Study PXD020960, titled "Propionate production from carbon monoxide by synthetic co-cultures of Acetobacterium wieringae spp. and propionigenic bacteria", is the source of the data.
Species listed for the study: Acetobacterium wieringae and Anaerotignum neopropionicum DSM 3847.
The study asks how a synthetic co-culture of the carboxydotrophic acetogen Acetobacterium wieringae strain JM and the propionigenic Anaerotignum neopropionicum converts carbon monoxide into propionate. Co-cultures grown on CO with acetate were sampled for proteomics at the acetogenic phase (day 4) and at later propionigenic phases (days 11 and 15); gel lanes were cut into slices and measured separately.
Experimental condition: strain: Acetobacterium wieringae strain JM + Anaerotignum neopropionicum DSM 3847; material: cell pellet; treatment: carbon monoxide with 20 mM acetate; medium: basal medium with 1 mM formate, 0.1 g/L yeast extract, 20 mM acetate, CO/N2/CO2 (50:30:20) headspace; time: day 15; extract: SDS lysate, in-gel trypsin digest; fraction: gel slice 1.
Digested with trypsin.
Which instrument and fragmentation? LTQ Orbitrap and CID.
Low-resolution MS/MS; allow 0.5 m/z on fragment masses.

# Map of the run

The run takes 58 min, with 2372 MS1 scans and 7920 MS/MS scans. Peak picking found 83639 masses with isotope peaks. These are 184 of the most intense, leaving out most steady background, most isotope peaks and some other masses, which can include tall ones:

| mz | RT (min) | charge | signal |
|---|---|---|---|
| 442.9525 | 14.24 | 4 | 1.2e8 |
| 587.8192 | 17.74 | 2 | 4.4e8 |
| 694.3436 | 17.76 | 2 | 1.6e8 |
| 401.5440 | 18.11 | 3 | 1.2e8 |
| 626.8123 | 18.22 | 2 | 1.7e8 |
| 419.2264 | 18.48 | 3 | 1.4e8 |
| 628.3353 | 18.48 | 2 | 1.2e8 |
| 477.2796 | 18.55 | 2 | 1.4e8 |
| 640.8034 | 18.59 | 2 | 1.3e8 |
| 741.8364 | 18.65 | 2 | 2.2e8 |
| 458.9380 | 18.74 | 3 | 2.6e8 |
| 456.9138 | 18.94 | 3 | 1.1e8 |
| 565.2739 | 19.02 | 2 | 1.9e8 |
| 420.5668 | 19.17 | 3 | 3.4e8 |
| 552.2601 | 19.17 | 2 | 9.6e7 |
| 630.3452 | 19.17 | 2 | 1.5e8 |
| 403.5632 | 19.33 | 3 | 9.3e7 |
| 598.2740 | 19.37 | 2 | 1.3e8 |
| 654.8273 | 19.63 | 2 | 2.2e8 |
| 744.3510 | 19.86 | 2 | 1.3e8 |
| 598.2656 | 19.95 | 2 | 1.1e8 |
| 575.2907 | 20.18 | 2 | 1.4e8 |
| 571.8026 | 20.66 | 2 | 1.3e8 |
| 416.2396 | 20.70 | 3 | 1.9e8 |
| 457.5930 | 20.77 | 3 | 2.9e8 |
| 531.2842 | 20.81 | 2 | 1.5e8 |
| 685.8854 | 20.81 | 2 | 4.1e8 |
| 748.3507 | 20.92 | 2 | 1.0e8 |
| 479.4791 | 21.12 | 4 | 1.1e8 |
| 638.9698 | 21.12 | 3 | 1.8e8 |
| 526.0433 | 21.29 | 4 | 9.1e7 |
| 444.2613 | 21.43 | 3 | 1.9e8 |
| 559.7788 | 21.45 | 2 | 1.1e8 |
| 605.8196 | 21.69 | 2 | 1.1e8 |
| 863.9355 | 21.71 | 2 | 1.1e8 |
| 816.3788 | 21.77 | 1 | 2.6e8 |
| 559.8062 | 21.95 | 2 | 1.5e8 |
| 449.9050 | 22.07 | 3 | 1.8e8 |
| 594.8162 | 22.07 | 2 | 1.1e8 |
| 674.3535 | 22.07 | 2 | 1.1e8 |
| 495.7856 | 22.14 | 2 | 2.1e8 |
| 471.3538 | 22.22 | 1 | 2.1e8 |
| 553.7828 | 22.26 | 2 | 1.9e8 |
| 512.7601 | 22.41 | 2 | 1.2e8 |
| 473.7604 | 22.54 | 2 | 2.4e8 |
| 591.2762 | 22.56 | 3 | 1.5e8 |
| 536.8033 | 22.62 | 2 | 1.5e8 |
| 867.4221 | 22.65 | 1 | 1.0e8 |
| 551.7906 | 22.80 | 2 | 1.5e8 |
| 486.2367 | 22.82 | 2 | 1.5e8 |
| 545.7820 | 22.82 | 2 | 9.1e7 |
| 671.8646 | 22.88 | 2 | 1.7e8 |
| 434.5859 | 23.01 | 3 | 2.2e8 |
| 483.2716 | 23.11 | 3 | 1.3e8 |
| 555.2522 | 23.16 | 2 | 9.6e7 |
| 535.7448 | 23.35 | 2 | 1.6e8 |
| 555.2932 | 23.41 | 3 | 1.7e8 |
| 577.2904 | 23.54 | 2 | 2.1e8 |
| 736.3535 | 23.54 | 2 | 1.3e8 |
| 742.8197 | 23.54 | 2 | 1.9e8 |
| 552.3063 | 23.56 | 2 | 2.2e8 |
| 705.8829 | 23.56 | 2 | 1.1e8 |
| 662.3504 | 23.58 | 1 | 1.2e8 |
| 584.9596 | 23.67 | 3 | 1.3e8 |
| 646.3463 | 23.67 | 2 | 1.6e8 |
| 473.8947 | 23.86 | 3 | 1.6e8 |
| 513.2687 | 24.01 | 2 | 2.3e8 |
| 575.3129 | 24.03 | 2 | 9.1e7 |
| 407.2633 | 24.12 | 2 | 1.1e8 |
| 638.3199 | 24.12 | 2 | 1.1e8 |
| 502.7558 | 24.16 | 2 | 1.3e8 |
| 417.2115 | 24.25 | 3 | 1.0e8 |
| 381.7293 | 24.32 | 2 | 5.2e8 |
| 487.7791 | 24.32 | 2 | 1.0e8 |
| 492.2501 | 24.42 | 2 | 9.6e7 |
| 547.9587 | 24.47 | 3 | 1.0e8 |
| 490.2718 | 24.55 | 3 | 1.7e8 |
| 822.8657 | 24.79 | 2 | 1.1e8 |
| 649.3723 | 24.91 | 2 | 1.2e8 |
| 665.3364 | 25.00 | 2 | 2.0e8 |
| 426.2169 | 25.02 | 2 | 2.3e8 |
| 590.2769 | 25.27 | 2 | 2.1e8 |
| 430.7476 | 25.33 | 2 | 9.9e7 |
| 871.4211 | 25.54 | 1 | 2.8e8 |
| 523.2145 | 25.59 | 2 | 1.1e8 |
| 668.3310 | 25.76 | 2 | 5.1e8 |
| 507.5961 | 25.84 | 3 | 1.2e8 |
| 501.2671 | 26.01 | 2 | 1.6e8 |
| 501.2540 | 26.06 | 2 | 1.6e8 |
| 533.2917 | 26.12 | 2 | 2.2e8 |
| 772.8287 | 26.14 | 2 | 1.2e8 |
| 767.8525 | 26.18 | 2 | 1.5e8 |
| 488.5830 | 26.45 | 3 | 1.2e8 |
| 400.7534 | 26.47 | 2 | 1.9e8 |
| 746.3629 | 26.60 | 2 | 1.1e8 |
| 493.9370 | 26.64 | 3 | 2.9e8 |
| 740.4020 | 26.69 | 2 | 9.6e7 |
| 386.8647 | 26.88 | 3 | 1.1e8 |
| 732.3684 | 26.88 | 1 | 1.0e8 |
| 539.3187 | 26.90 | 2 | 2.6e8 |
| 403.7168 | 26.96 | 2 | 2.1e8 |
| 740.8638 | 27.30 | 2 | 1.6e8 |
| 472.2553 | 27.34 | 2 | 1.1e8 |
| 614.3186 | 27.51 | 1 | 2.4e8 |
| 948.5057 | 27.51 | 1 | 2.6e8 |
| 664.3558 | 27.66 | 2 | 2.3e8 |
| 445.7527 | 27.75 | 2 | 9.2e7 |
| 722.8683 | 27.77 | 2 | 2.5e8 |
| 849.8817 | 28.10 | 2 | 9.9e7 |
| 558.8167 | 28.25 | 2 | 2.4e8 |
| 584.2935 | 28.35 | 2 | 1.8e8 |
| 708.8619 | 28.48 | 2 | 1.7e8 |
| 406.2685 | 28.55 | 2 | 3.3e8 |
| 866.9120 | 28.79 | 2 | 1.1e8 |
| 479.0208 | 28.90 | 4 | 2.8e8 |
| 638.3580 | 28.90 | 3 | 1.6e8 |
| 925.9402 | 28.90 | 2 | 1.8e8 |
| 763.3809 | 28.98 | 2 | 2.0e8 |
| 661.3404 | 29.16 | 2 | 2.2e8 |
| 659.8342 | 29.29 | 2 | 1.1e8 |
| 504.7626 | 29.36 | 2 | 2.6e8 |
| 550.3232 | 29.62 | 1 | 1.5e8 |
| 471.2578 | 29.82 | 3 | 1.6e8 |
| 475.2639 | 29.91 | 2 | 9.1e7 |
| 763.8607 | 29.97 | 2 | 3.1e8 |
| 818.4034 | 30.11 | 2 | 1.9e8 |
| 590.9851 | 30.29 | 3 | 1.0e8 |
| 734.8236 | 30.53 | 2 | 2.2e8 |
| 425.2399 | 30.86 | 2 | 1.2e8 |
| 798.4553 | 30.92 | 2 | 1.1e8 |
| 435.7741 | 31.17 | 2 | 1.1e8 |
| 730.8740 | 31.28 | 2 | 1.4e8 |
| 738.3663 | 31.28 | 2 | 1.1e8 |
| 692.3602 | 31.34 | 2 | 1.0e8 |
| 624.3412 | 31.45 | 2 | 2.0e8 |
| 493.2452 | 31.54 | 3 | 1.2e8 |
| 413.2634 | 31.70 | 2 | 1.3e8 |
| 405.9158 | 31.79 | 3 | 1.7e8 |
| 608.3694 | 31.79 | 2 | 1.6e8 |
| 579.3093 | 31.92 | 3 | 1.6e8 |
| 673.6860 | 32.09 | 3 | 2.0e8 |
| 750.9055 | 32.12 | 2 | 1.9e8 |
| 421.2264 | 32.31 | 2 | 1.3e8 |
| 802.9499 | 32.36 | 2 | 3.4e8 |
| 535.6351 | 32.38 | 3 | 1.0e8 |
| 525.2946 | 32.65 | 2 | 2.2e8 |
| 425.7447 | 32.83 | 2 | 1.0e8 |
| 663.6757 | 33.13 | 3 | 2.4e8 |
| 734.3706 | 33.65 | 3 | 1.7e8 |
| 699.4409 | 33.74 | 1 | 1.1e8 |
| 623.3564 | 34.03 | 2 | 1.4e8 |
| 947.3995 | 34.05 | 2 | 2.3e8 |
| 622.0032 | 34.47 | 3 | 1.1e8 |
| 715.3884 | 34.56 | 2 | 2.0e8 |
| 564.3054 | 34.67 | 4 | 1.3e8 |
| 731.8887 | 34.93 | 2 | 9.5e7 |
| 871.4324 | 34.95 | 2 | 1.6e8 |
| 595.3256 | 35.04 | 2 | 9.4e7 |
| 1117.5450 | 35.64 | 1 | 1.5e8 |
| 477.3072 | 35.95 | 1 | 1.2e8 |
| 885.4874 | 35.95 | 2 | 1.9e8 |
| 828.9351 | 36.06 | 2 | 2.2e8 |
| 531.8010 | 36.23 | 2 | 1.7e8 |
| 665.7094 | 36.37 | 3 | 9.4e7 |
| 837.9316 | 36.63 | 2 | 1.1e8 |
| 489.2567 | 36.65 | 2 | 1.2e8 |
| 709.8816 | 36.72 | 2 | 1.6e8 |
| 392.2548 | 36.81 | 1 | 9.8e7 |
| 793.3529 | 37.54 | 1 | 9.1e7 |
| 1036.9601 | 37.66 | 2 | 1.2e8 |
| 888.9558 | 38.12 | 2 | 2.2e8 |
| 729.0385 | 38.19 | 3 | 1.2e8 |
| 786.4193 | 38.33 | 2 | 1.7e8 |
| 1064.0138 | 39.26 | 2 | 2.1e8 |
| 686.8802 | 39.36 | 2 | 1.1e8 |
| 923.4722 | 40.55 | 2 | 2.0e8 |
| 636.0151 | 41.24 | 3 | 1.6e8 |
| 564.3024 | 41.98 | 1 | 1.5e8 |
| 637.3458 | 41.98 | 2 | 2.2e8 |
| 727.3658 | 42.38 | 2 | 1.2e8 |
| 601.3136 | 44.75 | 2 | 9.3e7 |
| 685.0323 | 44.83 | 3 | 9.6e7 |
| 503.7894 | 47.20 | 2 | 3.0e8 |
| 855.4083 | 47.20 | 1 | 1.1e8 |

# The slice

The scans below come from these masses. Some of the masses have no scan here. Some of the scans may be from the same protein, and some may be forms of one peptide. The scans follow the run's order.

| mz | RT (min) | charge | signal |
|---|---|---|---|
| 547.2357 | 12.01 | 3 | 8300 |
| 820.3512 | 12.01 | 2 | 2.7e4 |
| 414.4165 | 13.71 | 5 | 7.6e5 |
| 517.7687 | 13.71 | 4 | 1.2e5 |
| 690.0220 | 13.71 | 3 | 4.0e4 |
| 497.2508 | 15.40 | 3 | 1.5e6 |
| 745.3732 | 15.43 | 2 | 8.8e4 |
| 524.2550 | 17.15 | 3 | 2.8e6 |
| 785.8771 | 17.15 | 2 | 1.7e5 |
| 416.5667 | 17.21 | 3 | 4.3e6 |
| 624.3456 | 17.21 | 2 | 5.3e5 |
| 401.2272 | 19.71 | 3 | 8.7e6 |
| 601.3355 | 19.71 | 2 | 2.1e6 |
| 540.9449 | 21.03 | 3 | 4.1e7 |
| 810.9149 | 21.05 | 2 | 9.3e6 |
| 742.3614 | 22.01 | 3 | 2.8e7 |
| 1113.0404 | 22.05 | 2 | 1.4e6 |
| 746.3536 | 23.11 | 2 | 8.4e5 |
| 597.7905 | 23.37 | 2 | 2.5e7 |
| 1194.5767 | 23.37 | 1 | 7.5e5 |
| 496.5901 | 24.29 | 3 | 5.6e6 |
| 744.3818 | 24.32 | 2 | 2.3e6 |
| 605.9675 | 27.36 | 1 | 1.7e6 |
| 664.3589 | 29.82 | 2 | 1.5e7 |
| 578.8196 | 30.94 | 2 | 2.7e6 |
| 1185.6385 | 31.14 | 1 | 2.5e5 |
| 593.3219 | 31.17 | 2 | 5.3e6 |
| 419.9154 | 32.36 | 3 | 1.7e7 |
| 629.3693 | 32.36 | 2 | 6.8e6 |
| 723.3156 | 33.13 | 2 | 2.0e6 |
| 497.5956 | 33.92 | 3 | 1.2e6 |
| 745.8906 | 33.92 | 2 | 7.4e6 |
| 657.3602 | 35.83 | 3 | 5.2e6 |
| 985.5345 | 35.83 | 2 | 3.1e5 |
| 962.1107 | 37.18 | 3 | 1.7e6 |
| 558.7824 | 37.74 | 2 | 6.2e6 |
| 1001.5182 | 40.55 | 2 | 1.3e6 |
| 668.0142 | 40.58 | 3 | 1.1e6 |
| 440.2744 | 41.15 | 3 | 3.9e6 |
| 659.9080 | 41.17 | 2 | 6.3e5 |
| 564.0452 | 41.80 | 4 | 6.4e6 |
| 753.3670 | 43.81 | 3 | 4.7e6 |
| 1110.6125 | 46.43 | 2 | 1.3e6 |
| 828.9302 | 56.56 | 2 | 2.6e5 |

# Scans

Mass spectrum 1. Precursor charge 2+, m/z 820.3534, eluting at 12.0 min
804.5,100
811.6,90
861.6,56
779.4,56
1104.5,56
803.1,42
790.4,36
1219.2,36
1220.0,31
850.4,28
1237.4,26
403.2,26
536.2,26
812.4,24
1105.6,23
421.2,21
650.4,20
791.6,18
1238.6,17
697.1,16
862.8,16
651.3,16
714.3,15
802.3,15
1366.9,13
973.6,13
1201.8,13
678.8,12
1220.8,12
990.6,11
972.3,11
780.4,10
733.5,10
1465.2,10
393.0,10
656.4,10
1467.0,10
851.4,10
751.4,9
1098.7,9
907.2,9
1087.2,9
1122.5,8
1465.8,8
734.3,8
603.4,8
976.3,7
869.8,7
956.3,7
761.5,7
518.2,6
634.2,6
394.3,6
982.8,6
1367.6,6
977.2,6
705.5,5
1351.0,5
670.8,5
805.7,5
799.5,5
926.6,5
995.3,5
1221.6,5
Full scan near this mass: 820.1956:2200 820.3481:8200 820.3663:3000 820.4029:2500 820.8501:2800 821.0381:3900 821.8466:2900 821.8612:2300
Annotated peaks: y6 at 733.5, y7 +G at 790.4, y8 +A at 861.6, y9 +E at 990.6, y10 +N at 1104.5, y11 +D at 1219.2, y12(2+) +H at 678.8, y13(2+) +A at 714.3, b4 at 421.2, b5 +D at 536.2, b6 +N at 650.4, b7 +E at 779.4, b8 +A at 850.4, b9 +G at 907.2, b11 +SQ at 1122.5, b12 +D at 1237.4, b14 +EV at 1465.8, y13-H2O(2+) at 705.5, b10-H2O at 976.3, y3 or b4-H2O at 403.2, precursor-H2O(2+) at 811.6, b7 13C at 780.4, y7 13C at 791.6, b8 13C at 851.4, b10-H2O 13C at 977.2, y10 13C at 1105.6, y11 13C at 1220.0, b12 13C at 1238.6
Match: (pyro)-QTAHDNEAGSQDEVR
Chance of being right: 99%
From: AAA family ATPase (FXB42_07690, A0A5D0WNM0, Acetobacterium wieringae)

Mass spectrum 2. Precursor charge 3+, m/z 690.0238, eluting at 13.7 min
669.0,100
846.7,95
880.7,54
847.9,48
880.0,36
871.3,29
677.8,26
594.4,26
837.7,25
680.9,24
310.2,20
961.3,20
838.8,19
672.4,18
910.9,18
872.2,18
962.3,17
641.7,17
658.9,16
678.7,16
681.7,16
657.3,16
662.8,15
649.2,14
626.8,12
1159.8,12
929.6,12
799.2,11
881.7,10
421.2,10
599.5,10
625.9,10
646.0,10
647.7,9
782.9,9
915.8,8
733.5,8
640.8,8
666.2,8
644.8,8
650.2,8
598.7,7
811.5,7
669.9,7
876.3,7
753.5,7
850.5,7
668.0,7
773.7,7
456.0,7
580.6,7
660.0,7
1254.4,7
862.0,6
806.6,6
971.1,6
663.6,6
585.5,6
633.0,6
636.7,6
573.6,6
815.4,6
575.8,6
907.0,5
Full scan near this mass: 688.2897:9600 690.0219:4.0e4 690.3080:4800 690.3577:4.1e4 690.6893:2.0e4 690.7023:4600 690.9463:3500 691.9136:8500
Annotated peaks: y2 +YK at 310.2, y6 at 753.5, y9(2+) +YDK at 580.6, y11(2+) +GH at 677.8, y14(2+) +PLK at 846.7, y15(2+) +K at 910.9, b10(2+) at 594.4, b14(2+) at 815.4, b15(2+) +E at 880.0, y3-H2O at 421.2, b14-H2O(2+) at 806.6, y10(2+) or b11-H2O(2+) at 649.2, y16(2+) or b16(2+) at 961.3
Match: M(ox)TKPLKGHYDKNSIEYK
Chance of being right: 99%
From: Large ribosomal subunit protein uL3 (rplC, A0A1F2PKG9, Acetobacterium wieringae)

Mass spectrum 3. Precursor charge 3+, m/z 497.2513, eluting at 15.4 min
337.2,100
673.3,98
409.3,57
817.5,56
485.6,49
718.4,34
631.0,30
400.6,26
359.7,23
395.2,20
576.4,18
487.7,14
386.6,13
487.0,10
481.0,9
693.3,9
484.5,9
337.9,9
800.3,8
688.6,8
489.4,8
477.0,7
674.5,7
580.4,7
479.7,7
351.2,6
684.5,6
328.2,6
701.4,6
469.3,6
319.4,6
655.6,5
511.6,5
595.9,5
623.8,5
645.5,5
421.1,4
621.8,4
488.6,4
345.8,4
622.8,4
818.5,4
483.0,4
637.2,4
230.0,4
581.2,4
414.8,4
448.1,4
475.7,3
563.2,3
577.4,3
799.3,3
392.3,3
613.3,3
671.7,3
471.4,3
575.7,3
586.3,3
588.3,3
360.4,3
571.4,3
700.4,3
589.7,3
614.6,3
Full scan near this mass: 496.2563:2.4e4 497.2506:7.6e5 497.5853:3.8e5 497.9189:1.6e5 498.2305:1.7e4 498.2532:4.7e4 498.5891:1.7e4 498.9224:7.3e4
Annotated peaks: y5 at 489.4, y6 +S at 576.4, y7 +P at 673.3, y7(2+) at 337.2, y8(2+) +V at 386.6, y11(2+) +HIH at 580.4, y12(2+) +T at 631.0, y13(2+) +D at 688.6, b6 at 718.4, b6(2+) at 359.7, b7 +V at 817.5, b7(2+) at 409.3, b6-H2O at 700.4, y6 13C at 577.4, y7 13C at 674.5, b7 13C at 818.5
Match: NDTHIHVPSGSTPK
Chance of being right: 99%
From: Lon protease (lon1_1, A0A1F2PH50, Acetobacterium wieringae)

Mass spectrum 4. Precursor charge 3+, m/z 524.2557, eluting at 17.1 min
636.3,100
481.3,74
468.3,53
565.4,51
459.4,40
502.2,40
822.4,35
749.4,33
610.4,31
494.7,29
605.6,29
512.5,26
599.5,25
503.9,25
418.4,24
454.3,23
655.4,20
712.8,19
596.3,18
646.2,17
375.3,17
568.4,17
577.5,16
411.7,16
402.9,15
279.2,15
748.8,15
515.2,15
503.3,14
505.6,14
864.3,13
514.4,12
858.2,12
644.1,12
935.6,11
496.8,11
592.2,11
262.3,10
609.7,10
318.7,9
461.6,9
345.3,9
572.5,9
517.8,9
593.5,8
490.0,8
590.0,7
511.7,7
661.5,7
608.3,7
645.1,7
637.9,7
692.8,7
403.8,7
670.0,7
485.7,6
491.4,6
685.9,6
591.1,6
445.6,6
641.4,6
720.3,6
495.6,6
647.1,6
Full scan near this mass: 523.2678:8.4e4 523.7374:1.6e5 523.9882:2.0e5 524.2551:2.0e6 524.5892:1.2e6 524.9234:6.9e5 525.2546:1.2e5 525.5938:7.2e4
Annotated peaks: y4 at 418.4, y5 +M(ox) at 565.4, y6 +A at 636.3, y6(2+) at 318.7, y7 +I at 749.4, y7(2+) at 375.3, y8 +D at 864.3, y9(2+) +P at 481.3, y13(2+) at 685.9, b6 at 610.4, b8 +PD at 822.4, b8(2+) at 411.7, b9 +I at 935.6, b9(2+) at 468.3, b10(2+) +A at 503.9, b11(2+) +M(ox) at 577.5, b13(2+) +GV at 655.4, b14(2+) +D at 712.8, y12-H2O(2+) at 608.3, b7-H2O(2+) at 345.3, b8-H2O(2+) at 402.9, b9-H2O(2+) at 459.4, b11-H2O(2+) at 568.4, b5(2+) or y2 at 262.3
Match: SIHGQSPDIAM(ox)GVDK
Chance of being right: 99%
From: S-adenosylmethionine synthase (metK, A0A136WBY3, Anaerotignum neopropionicum)

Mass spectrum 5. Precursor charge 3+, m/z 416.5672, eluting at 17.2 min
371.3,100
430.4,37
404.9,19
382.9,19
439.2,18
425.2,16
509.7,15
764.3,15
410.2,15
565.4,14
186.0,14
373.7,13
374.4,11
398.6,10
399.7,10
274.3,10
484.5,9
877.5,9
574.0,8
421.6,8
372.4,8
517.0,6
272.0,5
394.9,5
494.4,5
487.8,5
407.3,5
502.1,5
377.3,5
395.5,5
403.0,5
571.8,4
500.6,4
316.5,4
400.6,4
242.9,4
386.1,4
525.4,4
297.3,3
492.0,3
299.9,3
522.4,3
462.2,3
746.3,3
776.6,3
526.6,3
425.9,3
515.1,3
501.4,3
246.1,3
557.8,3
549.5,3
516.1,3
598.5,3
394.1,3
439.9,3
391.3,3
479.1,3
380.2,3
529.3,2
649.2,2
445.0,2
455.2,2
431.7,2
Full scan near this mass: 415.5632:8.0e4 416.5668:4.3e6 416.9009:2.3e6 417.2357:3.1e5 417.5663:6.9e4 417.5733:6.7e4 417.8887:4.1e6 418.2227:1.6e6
Annotated peaks: y2 +VR at 274.3, y3 +P at 371.3, y4 +L at 484.5, y5 +N at 598.5, y10(2+) at 525.4, y11(2+) +P at 574.0, b6(2+) at 297.3, b8 +GN at 764.3, b8(2+) at 382.9, b9 +L at 877.5, b9(2+) at 439.2, b8-H2O(2+) at 373.7, b9-H2O(2+) at 430.4, y3 13C at 372.4
Match: TPIHGSGNLPVR
Chance of being right: 99%
From: phosphoglucomutase (alpha-D-glucose-1,6-bisphosphate-dependent) (pgcA, A0A136WHB8, Anaerotignum neopropionicum)

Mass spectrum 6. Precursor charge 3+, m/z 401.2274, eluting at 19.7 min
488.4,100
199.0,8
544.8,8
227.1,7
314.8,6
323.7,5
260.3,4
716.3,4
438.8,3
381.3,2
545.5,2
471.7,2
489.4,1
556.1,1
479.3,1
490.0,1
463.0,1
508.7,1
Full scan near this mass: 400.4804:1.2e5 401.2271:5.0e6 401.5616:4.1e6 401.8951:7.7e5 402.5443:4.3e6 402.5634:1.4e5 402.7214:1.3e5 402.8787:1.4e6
Annotated peaks: y2 +IK at 260.3, y5(2+) +EKE at 323.7, y6(2+) +D at 381.3, y7(2+) +D at 438.8, y8(2+) +V at 488.4, y9(2+) +I at 544.8, b2 +LI at 227.1, b5 +VDD at 556.1, y5-H2O(2+) at 314.8, a2 at 199.0
Match: LIVDDEKEIK
Chance of being right: 99%
From: phosphoglucomutase (alpha-D-glucose-1,6-bisphosphate-dependent) (pgcA, A0A136WHB8, Anaerotignum neopropionicum)

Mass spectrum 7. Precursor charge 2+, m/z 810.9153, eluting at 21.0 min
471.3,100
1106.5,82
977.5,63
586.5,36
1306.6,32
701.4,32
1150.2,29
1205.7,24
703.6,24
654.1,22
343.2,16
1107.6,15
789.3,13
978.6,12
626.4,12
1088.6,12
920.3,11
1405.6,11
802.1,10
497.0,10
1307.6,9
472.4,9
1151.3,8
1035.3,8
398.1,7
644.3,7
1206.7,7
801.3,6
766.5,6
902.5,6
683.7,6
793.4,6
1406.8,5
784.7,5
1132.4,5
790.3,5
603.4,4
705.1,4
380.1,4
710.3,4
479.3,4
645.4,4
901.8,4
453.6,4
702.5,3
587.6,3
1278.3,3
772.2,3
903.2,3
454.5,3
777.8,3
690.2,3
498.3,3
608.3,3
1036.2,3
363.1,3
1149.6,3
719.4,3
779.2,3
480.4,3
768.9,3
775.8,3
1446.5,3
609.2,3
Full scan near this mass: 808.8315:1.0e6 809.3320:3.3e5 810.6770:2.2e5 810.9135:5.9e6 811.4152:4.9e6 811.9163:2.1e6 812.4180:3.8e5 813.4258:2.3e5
Annotated peaks: y3 +PAR at 343.2, y4 +K at 471.3, y5 +D at 586.5, y6 +D at 701.4, y8 +YI at 977.5, y9 +E at 1106.5, y10 +V at 1205.7, y10(2+) at 603.4, y11 +T at 1306.6, y11(2+) at 654.1, y12 +V at 1405.6, y12(2+) at 703.6, b6 at 644.3, b8 +YI at 920.3, b9 +D at 1035.3, y9-H2O at 1088.6, b4-H2O at 398.1, b5-H2O at 497.0, b5-NH3 at 498.3, b6-H2O at 626.4, b7-H2O at 789.3, b8-H2O at 902.5, b10-H2O at 1132.4, precursor-H2O(2+) at 802.1, y4 13C at 472.4, y5 13C at 587.6, y6 13C at 702.5, y8 13C at 978.6, b9 13C at 1036.2, y9 13C at 1107.6, y10 13C at 1206.7, y11 13C at 1307.6, y12 13C at 1406.8
Match: SQVTVEYIDDKPAR
Chance of being right: 99%
From: S-adenosylmethionine synthase (metK, A0A136WBY3, Anaerotignum neopropionicum)

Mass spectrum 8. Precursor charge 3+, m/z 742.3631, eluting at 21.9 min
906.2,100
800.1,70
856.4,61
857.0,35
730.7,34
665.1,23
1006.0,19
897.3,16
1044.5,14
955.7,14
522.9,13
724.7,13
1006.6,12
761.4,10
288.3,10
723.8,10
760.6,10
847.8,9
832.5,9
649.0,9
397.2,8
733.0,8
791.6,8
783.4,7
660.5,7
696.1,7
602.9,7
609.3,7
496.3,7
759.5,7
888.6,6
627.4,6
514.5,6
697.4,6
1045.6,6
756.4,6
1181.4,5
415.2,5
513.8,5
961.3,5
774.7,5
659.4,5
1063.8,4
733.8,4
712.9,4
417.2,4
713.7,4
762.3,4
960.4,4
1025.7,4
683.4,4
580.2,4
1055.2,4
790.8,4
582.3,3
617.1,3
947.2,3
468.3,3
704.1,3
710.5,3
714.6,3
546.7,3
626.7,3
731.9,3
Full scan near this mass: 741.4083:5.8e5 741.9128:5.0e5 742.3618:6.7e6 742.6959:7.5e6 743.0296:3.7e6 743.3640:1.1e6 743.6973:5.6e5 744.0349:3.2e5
Annotated peaks: y2 +IR at 288.3, y5 +NEE at 660.5, y6 +T at 761.4, y7 +A at 832.5, y9 +PD at 1044.5, y9(2+) at 522.9, y11(2+) +HD at 649.0, y12(2+) +Q at 712.9, y13(2+) +S at 756.4, y14(2+) +S at 800.1, y15(2+) +I at 856.4, y16(2+) +V at 906.2, y17(2+) +V at 955.7, y18(2+) +T at 1006.0, y19(2+) +D at 1063.8, b4 at 415.2, b5 +V at 514.5, b6 +I at 627.4, b14(2+) at 733.0, y6 13C at 762.3, y9 13C at 1045.6
Match: VDTVVISSQHDPDATNEEIR
Chance of being right: 99%
From: S-adenosylmethionine synthase (metK, A0A136WBY3, Anaerotignum neopropionicum)

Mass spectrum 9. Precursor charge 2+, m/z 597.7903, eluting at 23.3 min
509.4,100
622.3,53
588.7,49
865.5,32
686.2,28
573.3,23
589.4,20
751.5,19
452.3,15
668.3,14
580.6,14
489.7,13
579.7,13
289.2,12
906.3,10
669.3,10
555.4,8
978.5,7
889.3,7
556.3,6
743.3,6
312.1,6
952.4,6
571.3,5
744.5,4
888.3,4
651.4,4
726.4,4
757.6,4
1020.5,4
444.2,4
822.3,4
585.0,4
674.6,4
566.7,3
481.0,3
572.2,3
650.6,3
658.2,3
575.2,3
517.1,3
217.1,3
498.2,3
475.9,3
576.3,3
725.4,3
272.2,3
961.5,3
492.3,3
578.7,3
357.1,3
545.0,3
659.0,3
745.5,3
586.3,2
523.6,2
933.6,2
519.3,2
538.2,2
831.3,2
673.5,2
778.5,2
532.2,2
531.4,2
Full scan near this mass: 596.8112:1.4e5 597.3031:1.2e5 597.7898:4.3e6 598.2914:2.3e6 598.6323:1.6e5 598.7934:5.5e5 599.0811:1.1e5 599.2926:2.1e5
Annotated peaks: y2 +NR at 289.2, y3 +Y at 452.3, y4 +G at 509.4, y5 +I at 622.3, y6 +E at 751.5, y7 +N at 865.5, y8 +L at 978.5, y8(2+) at 489.7, b2 +DT at 217.1, b4 +LN at 444.2, b5 +E at 573.3, b6 +I at 686.2, b7 +G at 743.3, b8 +Y at 906.3, b9 +N at 1020.5, y2-NH3 at 272.2, y8-NH3 at 961.5, b5-H2O at 555.4, b6-H2O at 668.3, b7-H2O at 725.4, b7-NH3 at 726.4, b8-H2O at 888.3, b8-NH3 at 889.3, precursor-H2O(2+) at 588.7
Match: DTLNEIGYNR
Chance of being right: 99%
From: S-adenosylmethionine synthase (metK, A0A136WBY3, Anaerotignum neopropionicum)

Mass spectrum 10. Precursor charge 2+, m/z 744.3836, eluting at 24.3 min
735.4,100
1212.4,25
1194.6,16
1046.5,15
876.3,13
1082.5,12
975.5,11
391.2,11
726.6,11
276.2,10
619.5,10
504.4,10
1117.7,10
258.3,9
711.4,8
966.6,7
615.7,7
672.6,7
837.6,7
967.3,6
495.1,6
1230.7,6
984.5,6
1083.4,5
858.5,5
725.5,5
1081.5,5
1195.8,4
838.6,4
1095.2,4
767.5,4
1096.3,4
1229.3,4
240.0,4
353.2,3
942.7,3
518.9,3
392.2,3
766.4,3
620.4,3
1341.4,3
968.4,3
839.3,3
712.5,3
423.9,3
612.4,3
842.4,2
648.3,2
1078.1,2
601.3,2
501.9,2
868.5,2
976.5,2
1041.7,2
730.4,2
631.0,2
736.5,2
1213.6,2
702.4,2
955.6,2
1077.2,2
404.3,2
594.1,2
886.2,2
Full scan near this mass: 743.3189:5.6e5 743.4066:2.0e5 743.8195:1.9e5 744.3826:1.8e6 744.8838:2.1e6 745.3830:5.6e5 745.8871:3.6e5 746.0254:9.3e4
Annotated peaks: y2 +EK at 276.2, y3 +D at 391.2, y4 +L at 504.4, y5 +D at 619.5, y7 +EK at 876.3, y8 +V at 975.5, y9 +A at 1046.5, y10 +A at 1117.7, y11 +L at 1230.7, b2 +EQ at 258.3, b6 at 612.4, b9 +EKD at 984.5, b11 +LD at 1212.4, y5-H2O at 601.3, y6-NH3 at 730.4, y7-H2O at 858.5, b2-H2O at 240.0, b3-H2O at 353.2, b5-H2O at 495.1, b9-H2O at 966.6, b11-H2O at 1194.6, precursor-H2O(2+) at 735.4, y3 13C at 392.2, y5 13C at 620.4, y8 13C at 976.5, b11-H2O 13C at 1195.8
Match: EQLAAVEKDLDEK
Chance of being right: 99%
From: phosphoglucomutase (alpha-D-glucose-1,6-bisphosphate-dependent) (pgcA, A0A136WHB8, Anaerotignum neopropionicum)

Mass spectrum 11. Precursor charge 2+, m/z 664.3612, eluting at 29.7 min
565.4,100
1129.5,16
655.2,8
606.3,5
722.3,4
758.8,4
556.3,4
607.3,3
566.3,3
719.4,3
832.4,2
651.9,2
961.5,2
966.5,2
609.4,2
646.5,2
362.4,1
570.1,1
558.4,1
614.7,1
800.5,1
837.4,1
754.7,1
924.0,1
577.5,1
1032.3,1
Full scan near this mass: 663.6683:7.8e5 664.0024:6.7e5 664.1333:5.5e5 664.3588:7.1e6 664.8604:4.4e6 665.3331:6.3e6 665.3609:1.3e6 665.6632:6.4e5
Annotated peaks: y5 at 606.3, y6 +L at 719.4, y7 +L at 832.4, y10 +PAE at 1129.5, y10(2+) at 565.4, b7 at 722.3, b8 +D at 837.4, b9 +E at 966.5, y10-H2O(2+) at 556.3, precursor-H2O(2+) at 655.2
Match: VVPAELLDENTK
Chance of being right: 99%
From: S-adenosylmethionine synthase (metK, A0A136WBY3, Anaerotignum neopropionicum)

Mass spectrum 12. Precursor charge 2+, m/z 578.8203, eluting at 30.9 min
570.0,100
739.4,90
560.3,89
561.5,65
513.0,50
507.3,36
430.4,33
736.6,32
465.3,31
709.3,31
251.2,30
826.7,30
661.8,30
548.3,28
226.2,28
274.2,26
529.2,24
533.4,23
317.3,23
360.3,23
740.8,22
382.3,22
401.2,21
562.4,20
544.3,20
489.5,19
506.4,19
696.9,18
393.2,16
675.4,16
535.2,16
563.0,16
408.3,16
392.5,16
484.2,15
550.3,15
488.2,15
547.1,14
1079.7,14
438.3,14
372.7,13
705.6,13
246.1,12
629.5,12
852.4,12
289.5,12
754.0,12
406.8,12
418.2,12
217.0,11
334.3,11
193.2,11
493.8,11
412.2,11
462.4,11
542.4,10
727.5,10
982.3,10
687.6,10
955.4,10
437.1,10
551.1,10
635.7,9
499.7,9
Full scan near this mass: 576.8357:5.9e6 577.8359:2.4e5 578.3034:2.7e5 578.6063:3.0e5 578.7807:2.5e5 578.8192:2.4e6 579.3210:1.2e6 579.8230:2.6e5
Annotated peaks: y2 +AR at 246.1, y4 +AL at 430.4, y5 +V at 529.2, y7 +PL at 739.4, y8 +S at 826.7, y9 +E at 955.4, b4 at 418.2, b7 +PLV at 727.5, b10 +ALA at 982.3, b4-NH3 at 401.2, b7-H2O at 709.3, precursor-H2O(2+) at 570.0
Match: SNESPLVALAR
Chance of being right: 99%
From: AmmeMemoRadiSam system protein A (amrA, A0A5D0WJ05, Acetobacterium wieringae)

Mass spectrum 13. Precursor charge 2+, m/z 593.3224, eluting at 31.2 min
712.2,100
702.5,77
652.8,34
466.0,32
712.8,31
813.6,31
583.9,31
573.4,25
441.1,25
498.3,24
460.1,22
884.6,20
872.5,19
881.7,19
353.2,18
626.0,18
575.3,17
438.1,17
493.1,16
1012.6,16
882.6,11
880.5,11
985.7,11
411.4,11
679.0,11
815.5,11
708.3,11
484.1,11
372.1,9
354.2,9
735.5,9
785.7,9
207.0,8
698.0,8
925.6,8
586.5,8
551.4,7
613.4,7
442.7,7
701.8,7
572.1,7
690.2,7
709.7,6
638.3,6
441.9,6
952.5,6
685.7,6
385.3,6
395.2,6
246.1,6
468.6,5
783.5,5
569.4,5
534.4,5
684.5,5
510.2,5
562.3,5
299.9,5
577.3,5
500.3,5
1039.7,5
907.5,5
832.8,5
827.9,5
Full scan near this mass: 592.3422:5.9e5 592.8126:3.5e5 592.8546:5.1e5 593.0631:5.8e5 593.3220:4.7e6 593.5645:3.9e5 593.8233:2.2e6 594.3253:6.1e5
Annotated peaks: y4 at 460.1, y5 +L at 573.4, y6 +E at 702.5, y7 +I at 815.5, y8 +G at 872.5, y9 +L at 985.7, b6 at 613.4, b9 +LPE at 952.5, y6-H2O at 684.5, b4-H2O at 353.2, b7-H2O at 708.3, precursor-H2O(2+) at 583.9
Match: EALGIELPESK
Chance of being right: 99%
From: Lon protease (lon1_1, A0A1F2PH50, Acetobacterium wieringae)

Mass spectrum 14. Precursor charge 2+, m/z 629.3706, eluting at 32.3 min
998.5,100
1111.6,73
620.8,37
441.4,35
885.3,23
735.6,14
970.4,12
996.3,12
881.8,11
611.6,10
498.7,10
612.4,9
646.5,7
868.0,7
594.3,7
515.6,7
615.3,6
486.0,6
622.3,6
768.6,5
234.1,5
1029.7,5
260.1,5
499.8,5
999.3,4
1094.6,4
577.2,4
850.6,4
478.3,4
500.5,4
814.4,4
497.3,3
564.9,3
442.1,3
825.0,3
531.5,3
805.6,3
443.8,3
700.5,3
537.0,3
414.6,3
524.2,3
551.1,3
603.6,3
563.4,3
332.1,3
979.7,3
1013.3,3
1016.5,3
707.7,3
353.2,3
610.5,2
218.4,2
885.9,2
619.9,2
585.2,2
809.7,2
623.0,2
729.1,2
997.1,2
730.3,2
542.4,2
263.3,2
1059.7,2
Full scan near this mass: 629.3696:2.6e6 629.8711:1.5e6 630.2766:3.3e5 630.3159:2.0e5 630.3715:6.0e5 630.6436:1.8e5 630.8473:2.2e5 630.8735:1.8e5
Annotated peaks: y2 +IK at 260.1, y7 at 768.6, y8 +L at 881.8, y8(2+) at 441.4, y9 +D at 996.3, y9(2+) at 498.7, b5 at 646.5, b7 +PA at 814.4, b8 +A at 885.3, b9 +I at 998.5, b10 +I at 1111.6, b10-NH3 at 1094.6, a2 at 234.1, a9 at 970.4, precursor-H2O(2+) at 620.8, b9 13C at 999.3
Match: NFDLRPAAIIK
Chance of being right: 99%
From: S-adenosylmethionine synthase (metK, A0A136WBY3, Anaerotignum neopropionicum)

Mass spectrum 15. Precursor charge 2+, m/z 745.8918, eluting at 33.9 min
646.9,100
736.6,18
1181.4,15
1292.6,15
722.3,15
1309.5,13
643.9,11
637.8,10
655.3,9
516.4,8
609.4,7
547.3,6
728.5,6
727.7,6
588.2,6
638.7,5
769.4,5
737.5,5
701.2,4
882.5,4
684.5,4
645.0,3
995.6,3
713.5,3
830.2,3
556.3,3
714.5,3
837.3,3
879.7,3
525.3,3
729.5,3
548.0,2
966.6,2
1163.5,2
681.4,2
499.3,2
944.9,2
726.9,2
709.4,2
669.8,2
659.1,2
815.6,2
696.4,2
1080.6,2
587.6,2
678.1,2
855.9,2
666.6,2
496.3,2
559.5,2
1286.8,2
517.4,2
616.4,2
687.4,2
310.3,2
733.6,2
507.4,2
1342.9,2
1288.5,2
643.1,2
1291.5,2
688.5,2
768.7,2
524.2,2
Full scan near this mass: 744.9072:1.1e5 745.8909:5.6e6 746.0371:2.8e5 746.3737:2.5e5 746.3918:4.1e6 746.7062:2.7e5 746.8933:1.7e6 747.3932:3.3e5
Against scan 11, the neutral mass is about 163.06 Da heavier. Recurring here: scan 11's b7, b8 and b9. Shifted by that mass, divided by the ion's charge: that scan's y5 to 769.4 (y6 here), y6 to 882.5 (y7 here), y7 to 995.6 (y8 here), y10 to 1292.6 (y11 here), y10(2+) to 646.9 (y11(2+) here).
Annotated peaks: y4 at 525.3, y6 +DE at 769.4, y7 +L at 882.5, y8 +L at 995.6, y11 +PAE at 1292.6, y11(2+) at 646.9, y12(2+) +V at 696.4, b6 at 609.4, b7 +L at 722.3, b8 +D at 837.3, b9 +E at 966.6, b10 +N at 1080.6, b11 +T at 1181.4, b12 +K at 1309.5, b12(2+) at 655.3, y11-H2O(2+) at 637.8, b11-H2O at 1163.5, precursor-H2O(2+) at 736.6
Match: VVPAELLDENTKY
Chance of being right: 99%
From: S-adenosylmethionine synthase (metK, A0A136WBY3, Anaerotignum neopropionicum)

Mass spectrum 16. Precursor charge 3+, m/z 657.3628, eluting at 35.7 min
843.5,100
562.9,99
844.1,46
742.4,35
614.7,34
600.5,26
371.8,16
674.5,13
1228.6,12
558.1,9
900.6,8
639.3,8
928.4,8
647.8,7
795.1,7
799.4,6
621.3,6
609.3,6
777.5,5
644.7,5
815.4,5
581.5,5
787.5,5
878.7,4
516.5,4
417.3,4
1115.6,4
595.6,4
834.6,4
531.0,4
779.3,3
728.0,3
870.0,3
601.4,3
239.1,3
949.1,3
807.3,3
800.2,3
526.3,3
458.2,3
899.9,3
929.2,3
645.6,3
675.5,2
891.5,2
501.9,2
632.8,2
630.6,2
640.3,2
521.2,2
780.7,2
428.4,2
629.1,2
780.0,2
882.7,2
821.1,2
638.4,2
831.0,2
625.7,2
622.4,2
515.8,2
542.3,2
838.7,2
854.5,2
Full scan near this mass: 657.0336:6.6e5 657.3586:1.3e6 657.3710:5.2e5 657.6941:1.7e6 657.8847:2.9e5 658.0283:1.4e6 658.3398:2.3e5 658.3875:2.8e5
Annotated peaks: y4 at 417.3, y5 +V at 516.5, y7 +PE at 742.4, y7(2+) at 371.8, y14(2+) at 780.0, y15(2+) +A at 815.4, y17(2+) +GI at 900.6, b10(2+) at 501.9, b11 +L at 1115.6, b11(2+) at 558.1, b12 +I at 1228.6, b12(2+) at 614.7, b14(2+) +PE at 728.0, b15(2+) +V at 777.5, b17(2+) +GQ at 870.0
Match: GLGIAC(cam)HPPVLIPEVGQGR
Chance of being right: 98%
From: AmmeMemoRadiSam system protein A (amrA, A0A5D0WJ05, Acetobacterium wieringae)

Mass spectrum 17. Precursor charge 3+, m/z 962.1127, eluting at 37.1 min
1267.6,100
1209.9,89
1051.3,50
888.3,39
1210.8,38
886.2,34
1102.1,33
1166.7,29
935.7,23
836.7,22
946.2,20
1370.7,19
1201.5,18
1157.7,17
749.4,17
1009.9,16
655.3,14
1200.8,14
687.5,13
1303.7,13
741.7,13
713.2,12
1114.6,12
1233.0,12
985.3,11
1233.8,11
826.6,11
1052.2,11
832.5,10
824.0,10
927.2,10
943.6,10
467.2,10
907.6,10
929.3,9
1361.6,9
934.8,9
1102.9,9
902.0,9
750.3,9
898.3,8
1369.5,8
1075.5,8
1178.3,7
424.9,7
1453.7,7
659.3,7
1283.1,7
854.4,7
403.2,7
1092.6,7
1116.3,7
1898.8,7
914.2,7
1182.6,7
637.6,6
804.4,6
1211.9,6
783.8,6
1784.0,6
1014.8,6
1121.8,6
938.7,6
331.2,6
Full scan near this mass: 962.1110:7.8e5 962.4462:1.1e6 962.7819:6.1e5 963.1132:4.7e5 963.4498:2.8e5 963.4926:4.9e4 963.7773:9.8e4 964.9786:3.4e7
Annotated peaks: y7 at 749.4, y12 at 1233.8, y13 +H at 1370.7, y16(2+) +TSI at 836.7, y17(2+) +V at 886.2, y18(2+) +V at 935.7, y20(2+) +C(cam)A at 1051.3, y23(2+) +SET at 1209.9, b4 at 467.2, b10 at 1114.6, b15(2+) at 826.6, y9-H2O at 943.6, y21-H2O(2+) at 1092.6, y23-H2O(2+) at 1200.8, y25-H2O(3+) at 888.3, b21-H2O(2+) at 1116.3, a6 at 655.3, y26(2+) or b26(2+) at 1369.5, y7 13C at 750.3
Match: FGFDSETC(cam)AVVTSIHGQSPDIAM(ox)GVDK
Chance of being right: 90%
From: S-adenosylmethionine synthase (metK, A0A136WBY3, Anaerotignum neopropionicum)

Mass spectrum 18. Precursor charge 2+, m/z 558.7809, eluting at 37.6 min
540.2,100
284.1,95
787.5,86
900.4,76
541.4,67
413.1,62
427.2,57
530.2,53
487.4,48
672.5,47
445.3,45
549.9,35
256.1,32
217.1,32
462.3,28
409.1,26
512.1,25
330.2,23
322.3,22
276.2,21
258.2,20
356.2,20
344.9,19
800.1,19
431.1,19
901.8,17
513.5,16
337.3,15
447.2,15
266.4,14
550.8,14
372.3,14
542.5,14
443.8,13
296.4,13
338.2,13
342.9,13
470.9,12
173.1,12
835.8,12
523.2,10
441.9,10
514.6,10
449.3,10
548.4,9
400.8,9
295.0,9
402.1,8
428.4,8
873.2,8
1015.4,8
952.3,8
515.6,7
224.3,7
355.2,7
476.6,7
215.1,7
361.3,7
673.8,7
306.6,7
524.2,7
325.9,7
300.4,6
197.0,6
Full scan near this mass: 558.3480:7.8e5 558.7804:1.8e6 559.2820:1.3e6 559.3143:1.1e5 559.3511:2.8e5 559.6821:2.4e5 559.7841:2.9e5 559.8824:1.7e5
Annotated peaks: y2 +EK at 276.2, y3 +W at 462.3, y5 +LP at 672.5, y6 +D at 787.5, y7 +L at 900.4, y8 +D at 1015.4, b2 +TD at 217.1, b3 +L at 330.2, b4 +D at 445.3, y2-H2O at 258.2, b4-H2O at 427.2, precursor-H2O(2+) at 549.9, b4-H2O 13C at 428.4
Match: TDLDLPWEK
Chance of being right: 99%
From: S-adenosylmethionine synthase (metK, A0A136WBY3, Anaerotignum neopropionicum)

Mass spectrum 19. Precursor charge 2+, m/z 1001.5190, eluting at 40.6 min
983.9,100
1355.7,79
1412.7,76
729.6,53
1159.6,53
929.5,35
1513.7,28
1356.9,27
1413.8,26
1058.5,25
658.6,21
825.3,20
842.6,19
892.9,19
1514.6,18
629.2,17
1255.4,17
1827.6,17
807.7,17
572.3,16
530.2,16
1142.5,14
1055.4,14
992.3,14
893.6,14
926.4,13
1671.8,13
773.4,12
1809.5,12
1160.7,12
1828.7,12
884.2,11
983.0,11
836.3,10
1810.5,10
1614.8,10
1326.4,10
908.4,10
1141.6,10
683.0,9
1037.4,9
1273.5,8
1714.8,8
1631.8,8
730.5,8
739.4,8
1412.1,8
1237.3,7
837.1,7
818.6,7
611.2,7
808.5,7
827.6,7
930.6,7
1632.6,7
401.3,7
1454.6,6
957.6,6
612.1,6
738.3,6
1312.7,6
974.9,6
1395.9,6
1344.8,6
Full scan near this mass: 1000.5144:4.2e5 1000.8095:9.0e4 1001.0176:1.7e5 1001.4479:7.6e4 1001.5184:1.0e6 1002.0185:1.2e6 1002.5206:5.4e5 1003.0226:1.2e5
Annotated peaks: y3 +IIR at 401.3, y4 +E at 530.2, y5 +Q at 658.6, y6 +A at 729.6, y7 +I at 842.6, y8 +S at 929.5, y9 +E at 1058.5, y10 +T at 1159.6, y12 +PV at 1355.7, y13 +G at 1412.7, y14 +T at 1513.7, y15 +T at 1614.8, y16 +G at 1671.8, y16(2+) at 836.3, y17(2+) +I at 892.9, b13 at 1273.5, b14 +A at 1344.8, b17 +QEI at 1714.8, y10-H2O at 1141.6, y13-NH3 at 1395.9, y16-H2O(2+) at 827.6, b6-H2O at 572.3, b7-H2O at 629.2, b10-H2O at 926.4, b11-H2O at 1055.4, b14-H2O at 1326.4, b15-H2O at 1454.6, b9-H2O or y7-NH3 at 825.3, b12-H2O or y10-NH3 at 1142.5, precursor-H2O(2+) at 992.3, y6 13C at 730.5, y8 13C at 930.6, y10 13C at 1160.7, y12 13C at 1356.9, y13 13C at 1413.8, y14 13C at 1514.6
Match: GC(cam)IGTTGPVTESIAQEIIR
Chance of being right: 99%
From: AmmeMemoRadiSam system protein A (amrA, A0A5D0WJ05, Acetobacterium wieringae)

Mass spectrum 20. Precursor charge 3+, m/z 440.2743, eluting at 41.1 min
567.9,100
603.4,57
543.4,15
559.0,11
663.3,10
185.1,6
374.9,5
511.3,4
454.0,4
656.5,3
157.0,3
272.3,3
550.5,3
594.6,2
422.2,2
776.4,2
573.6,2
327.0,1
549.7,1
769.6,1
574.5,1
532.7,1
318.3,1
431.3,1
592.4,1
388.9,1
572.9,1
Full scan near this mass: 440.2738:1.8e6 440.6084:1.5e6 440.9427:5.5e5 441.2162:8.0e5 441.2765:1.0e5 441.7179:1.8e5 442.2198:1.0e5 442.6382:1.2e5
Annotated peaks: y5 at 543.4, y5(2+) at 272.3, y6 +L at 656.5, y7 +L at 769.6, y8(2+) +H at 454.0, y9(2+) +D at 511.3, y10(2+) +I at 567.9, y11(2+) +A at 603.4, b2 +IA at 185.1, b5 +IDH at 550.5, b6 +L at 663.3, y10-H2O(2+) at 559.0, a2 at 157.0
Match: IAIDHLLPSVLK
Chance of being right: 99%
From: Lon protease (lon1_1, A0A1F2PH50, Acetobacterium wieringae)

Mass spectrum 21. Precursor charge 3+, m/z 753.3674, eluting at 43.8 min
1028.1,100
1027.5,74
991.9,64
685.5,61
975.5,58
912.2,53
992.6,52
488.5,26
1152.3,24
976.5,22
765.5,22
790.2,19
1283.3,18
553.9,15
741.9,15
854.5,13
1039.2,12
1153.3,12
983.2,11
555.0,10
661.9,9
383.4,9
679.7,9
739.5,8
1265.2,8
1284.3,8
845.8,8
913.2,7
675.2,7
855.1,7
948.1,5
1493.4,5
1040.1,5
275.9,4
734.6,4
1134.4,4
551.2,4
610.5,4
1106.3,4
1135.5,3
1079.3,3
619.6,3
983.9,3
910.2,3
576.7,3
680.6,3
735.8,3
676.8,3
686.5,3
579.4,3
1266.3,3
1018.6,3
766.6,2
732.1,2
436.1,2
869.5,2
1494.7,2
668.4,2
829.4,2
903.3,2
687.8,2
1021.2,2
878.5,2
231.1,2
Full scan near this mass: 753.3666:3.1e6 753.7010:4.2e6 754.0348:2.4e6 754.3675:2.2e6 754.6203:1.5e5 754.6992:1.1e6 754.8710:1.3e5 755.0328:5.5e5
Annotated peaks: y6 at 668.4, y7 +P at 765.5, y7(2+) at 383.4, y8 +L at 878.5, y9 +P at 975.5, y9(2+) at 488.5, y10 +M at 1106.3, y10(2+) at 553.9, y11(2+) +L at 610.5, y13(2+) +EE at 739.5, y14(2+) +T at 790.2, y15(2+) +E at 854.5, y16(2+) +D at 912.2, y17(2+) +C(cam) at 991.9, y18(2+) +A at 1027.5, y18(3+) at 685.5, b3 +GFA at 275.9, b4 +C(cam) at 436.1, b5 +D at 551.2, b8 +ETE at 910.2, b9 +E at 1039.2, b10 +L at 1152.3, b10(2+) at 576.7, b11 +M at 1283.3, b13 +PL at 1493.4, b9-H2O at 1021.2, b10-H2O at 1134.4, b11-H2O at 1265.2, y17(3+) or b6-H2O at 661.9, y17-H2O(2+) or y17-NH3(2+) at 983.2, y7 13C at 766.6, y9 13C at 976.5, b9 13C at 1040.1, b10-H2O 13C at 1135.5, b10 13C at 1153.3, b11-H2O 13C at 1266.3, b11 13C at 1284.3
Match: GFAC(cam)DETEELMPLPISLAHK
Chance of being right: 99%
From: S-adenosylmethionine synthase (metK, A0A136WBY3, Anaerotignum neopropionicum)

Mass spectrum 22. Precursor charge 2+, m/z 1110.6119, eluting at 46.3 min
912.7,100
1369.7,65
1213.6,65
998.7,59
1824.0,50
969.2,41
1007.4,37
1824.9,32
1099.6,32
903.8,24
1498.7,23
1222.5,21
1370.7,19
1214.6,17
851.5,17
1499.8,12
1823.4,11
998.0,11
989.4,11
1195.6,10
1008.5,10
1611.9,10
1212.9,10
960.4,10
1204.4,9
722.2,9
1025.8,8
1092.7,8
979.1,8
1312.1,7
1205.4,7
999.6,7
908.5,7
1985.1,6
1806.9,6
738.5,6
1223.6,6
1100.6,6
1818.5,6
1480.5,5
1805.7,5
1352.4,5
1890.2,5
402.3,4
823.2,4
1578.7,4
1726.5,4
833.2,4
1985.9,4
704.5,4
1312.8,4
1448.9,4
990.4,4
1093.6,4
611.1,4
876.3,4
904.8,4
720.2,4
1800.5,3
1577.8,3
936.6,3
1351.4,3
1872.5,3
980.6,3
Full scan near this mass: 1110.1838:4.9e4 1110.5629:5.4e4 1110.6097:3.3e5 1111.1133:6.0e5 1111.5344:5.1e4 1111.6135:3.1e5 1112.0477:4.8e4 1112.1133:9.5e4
Annotated peaks: y4 at 402.3, y9 at 998.7, y10 +T at 1099.6, y11 +N at 1213.6, y12 +V at 1312.8, y13 +G at 1369.7, y14 +E at 1498.7, y15 +L at 1611.9, y17 +PD at 1824.0, y17(2+) at 912.7, y18(2+) +L at 969.2, y19(2+) +L at 1025.8, b7 at 722.2, b8 +E at 851.5, b9 +G at 908.5, b10 +V at 1007.4, b12 +NT at 1222.5, b14 +PE at 1448.9, b15 +E at 1577.8, b18 +QIA at 1890.2, y9-H2O at 980.6, y11-H2O at 1195.6, y17-NH3 at 1806.9, y17-H2O(2+) at 903.8, b7-H2O at 704.5, b10-H2O at 989.4, b19-H2O at 1985.1, b19-NH3 at 1985.9, b10-H2O 13C at 990.4, y9 13C at 999.6, b10 13C at 1008.5, y10 13C at 1100.6, y11 13C at 1214.6, b12 13C at 1223.6, y13 13C at 1370.7, y14 13C at 1499.8, y17 13C at 1824.9
Match: GLLLPDLEGVNTPEEQIAIAK
Chance of being right: 99%
From: AmmeMemoRadiSam system protein A (amrA, A0A5D0WJ05, Acetobacterium wieringae)

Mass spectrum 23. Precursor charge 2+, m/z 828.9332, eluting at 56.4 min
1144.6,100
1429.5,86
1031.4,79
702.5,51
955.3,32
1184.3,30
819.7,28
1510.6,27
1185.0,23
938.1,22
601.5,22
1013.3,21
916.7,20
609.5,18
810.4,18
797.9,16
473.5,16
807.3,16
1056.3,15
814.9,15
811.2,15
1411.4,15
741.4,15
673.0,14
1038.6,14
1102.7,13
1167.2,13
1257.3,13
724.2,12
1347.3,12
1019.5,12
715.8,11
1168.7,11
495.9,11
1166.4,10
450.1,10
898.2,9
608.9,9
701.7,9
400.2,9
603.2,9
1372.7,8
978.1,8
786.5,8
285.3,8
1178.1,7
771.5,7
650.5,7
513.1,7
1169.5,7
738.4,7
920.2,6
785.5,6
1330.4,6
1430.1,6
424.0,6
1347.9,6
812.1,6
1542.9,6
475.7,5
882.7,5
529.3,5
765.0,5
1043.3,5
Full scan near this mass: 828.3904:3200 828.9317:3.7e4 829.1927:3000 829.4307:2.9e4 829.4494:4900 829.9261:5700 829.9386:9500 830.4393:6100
Annotated peaks: y3 +YYK at 473.5, y4 +Q at 601.5, y5 +T at 702.5, y7 +TL at 916.7, y8 +D at 1031.4, y9 +L at 1144.6, y11 +DI at 1372.7, y12 +G at 1429.5, y12(2+) at 715.8, y13 +I at 1542.9, b3 +NIG at 285.3, b4 +D at 400.2, b5 +I at 513.1, b7 +LD at 741.4, b9 +TL at 955.3, b10 +T at 1056.3, b11 +Q at 1184.3, b12 +Y at 1347.9, b13 +Y at 1510.6, b7-NH3 at 724.2, b10-H2O at 1038.6
Match: NIGDILDTLTQYYK
Chance of being right: 99%
From: AAA family ATPase (FXB42_07690, A0A5D0WNM0, Acetobacterium wieringae)

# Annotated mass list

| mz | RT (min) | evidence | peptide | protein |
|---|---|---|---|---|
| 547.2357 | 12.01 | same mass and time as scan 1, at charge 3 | (pyro)-QTAHDNEAGSQDEVR | AAA family ATPase (A0A5D0WNM0) |
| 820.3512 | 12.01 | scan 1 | (pyro)-QTAHDNEAGSQDEVR | AAA family ATPase (A0A5D0WNM0) |
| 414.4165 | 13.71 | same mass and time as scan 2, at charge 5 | M(ox)TKPLKGHYDKNSIEYK | rplC |
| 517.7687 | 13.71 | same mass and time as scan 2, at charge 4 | M(ox)TKPLKGHYDKNSIEYK | rplC |
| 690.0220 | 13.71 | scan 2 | M(ox)TKPLKGHYDKNSIEYK | rplC |
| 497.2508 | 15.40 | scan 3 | NDTHIHVPSGSTPK | Lon protease (A0A1F2PH50) |
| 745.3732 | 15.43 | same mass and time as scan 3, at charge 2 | NDTHIHVPSGSTPK | Lon protease (A0A1F2PH50) |
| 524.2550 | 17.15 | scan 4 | SIHGQSPDIAM(ox)GVDK | metK |
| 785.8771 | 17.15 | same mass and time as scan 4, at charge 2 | SIHGQSPDIAM(ox)GVDK | metK |
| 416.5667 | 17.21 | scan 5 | TPIHGSGNLPVR | pgcA |
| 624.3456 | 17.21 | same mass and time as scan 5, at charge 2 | TPIHGSGNLPVR | pgcA |
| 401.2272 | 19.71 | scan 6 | LIVDDEKEIK | pgcA |
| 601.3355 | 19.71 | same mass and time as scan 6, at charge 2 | LIVDDEKEIK | pgcA |
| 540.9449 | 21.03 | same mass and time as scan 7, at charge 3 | SQVTVEYIDDKPAR | metK |
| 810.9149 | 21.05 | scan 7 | SQVTVEYIDDKPAR | metK |
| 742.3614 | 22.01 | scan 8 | VDTVVISSQHDPDATNEEIR | metK |
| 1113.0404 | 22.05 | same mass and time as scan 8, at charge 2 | VDTVVISSQHDPDATNEEIR | metK |
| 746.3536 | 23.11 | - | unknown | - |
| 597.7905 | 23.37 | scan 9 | DTLNEIGYNR | metK |
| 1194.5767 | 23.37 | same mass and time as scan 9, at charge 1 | DTLNEIGYNR | metK |
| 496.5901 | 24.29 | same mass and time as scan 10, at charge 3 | EQLAAVEKDLDEK | pgcA |
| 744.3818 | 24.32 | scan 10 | EQLAAVEKDLDEK | pgcA |
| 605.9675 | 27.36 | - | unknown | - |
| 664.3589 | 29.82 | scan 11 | VVPAELLDENTK | metK |
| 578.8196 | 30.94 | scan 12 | SNESPLVALAR | amrA |
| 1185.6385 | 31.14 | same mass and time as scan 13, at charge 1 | EALGIELPESK | Lon protease (A0A1F2PH50) |
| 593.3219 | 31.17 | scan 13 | EALGIELPESK | Lon protease (A0A1F2PH50) |
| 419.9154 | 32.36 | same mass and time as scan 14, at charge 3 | NFDLRPAAIIK | metK |
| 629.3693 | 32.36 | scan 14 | NFDLRPAAIIK | metK |
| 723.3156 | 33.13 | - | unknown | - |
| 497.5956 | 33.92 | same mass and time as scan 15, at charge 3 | VVPAELLDENTKY | metK |
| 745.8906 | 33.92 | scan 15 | VVPAELLDENTKY | metK |
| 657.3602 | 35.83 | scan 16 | GLGIAC(cam)HPPVLIPEVGQGR | amrA |
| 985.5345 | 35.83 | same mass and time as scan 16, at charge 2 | GLGIAC(cam)HPPVLIPEVGQGR | amrA |
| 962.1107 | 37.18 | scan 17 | FGFDSETC(cam)AVVTSIHGQSPDIAM(ox)GVDK | metK |
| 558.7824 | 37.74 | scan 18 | TDLDLPWEK | metK |
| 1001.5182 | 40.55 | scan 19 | GC(cam)IGTTGPVTESIAQEIIR | amrA |
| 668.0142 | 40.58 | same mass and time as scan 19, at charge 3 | GC(cam)IGTTGPVTESIAQEIIR | amrA |
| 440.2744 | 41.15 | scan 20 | IAIDHLLPSVLK | Lon protease (A0A1F2PH50) |
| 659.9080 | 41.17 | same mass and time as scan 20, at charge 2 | IAIDHLLPSVLK | Lon protease (A0A1F2PH50) |
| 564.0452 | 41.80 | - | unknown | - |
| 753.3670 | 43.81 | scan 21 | GFAC(cam)DETEELMPLPISLAHK | metK |
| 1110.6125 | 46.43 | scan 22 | GLLLPDLEGVNTPEEQIAIAK | amrA |
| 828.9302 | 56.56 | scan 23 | NIGDILDTLTQYYK | AAA family ATPase (A0A5D0WNM0) |

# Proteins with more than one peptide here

- Scans 1 and 23: 2 peptides of AAA family ATPase (FXB42_07690, A0A5D0WNM0, Acetobacterium wieringae). These scans cover residues 146-160 and 649-662 of its 769 residues.
- Scans 3, 13 and 20: 3 peptides of Lon protease (lon1_1, A0A1F2PH50, Acetobacterium wieringae). These scans cover residues 499-510, 659-672 and 766-776 of its 795 residues.
- Scans 4, 7, 8, 9, 11, 14, 15, 17, 18 and 21: 10 peptides of S-adenosylmethionine synthase (metK, A0A136WBY3, Anaerotignum neopropionicum). These scans cover residues 71-80, 83-109, 134-153, 176-209, 220-232, 342-352 and 373-381 of its 392 residues.
- Scans 5, 6 and 10: 3 peptides of phosphoglucomutase (alpha-D-glucose-1,6-bisphosphate-dependent) (pgcA, A0A136WHB8, Anaerotignum neopropionicum). These scans cover residues 26-35, 235-246 and 559-571 of its 575 residues.
- Scans 12, 16, 19 and 22: 4 peptides of AmmeMemoRadiSam system protein A (amrA, A0A5D0WJ05, Acetobacterium wieringae). These scans cover residues 5-23, 297-307, 358-376 and 434-454 of its 477 residues.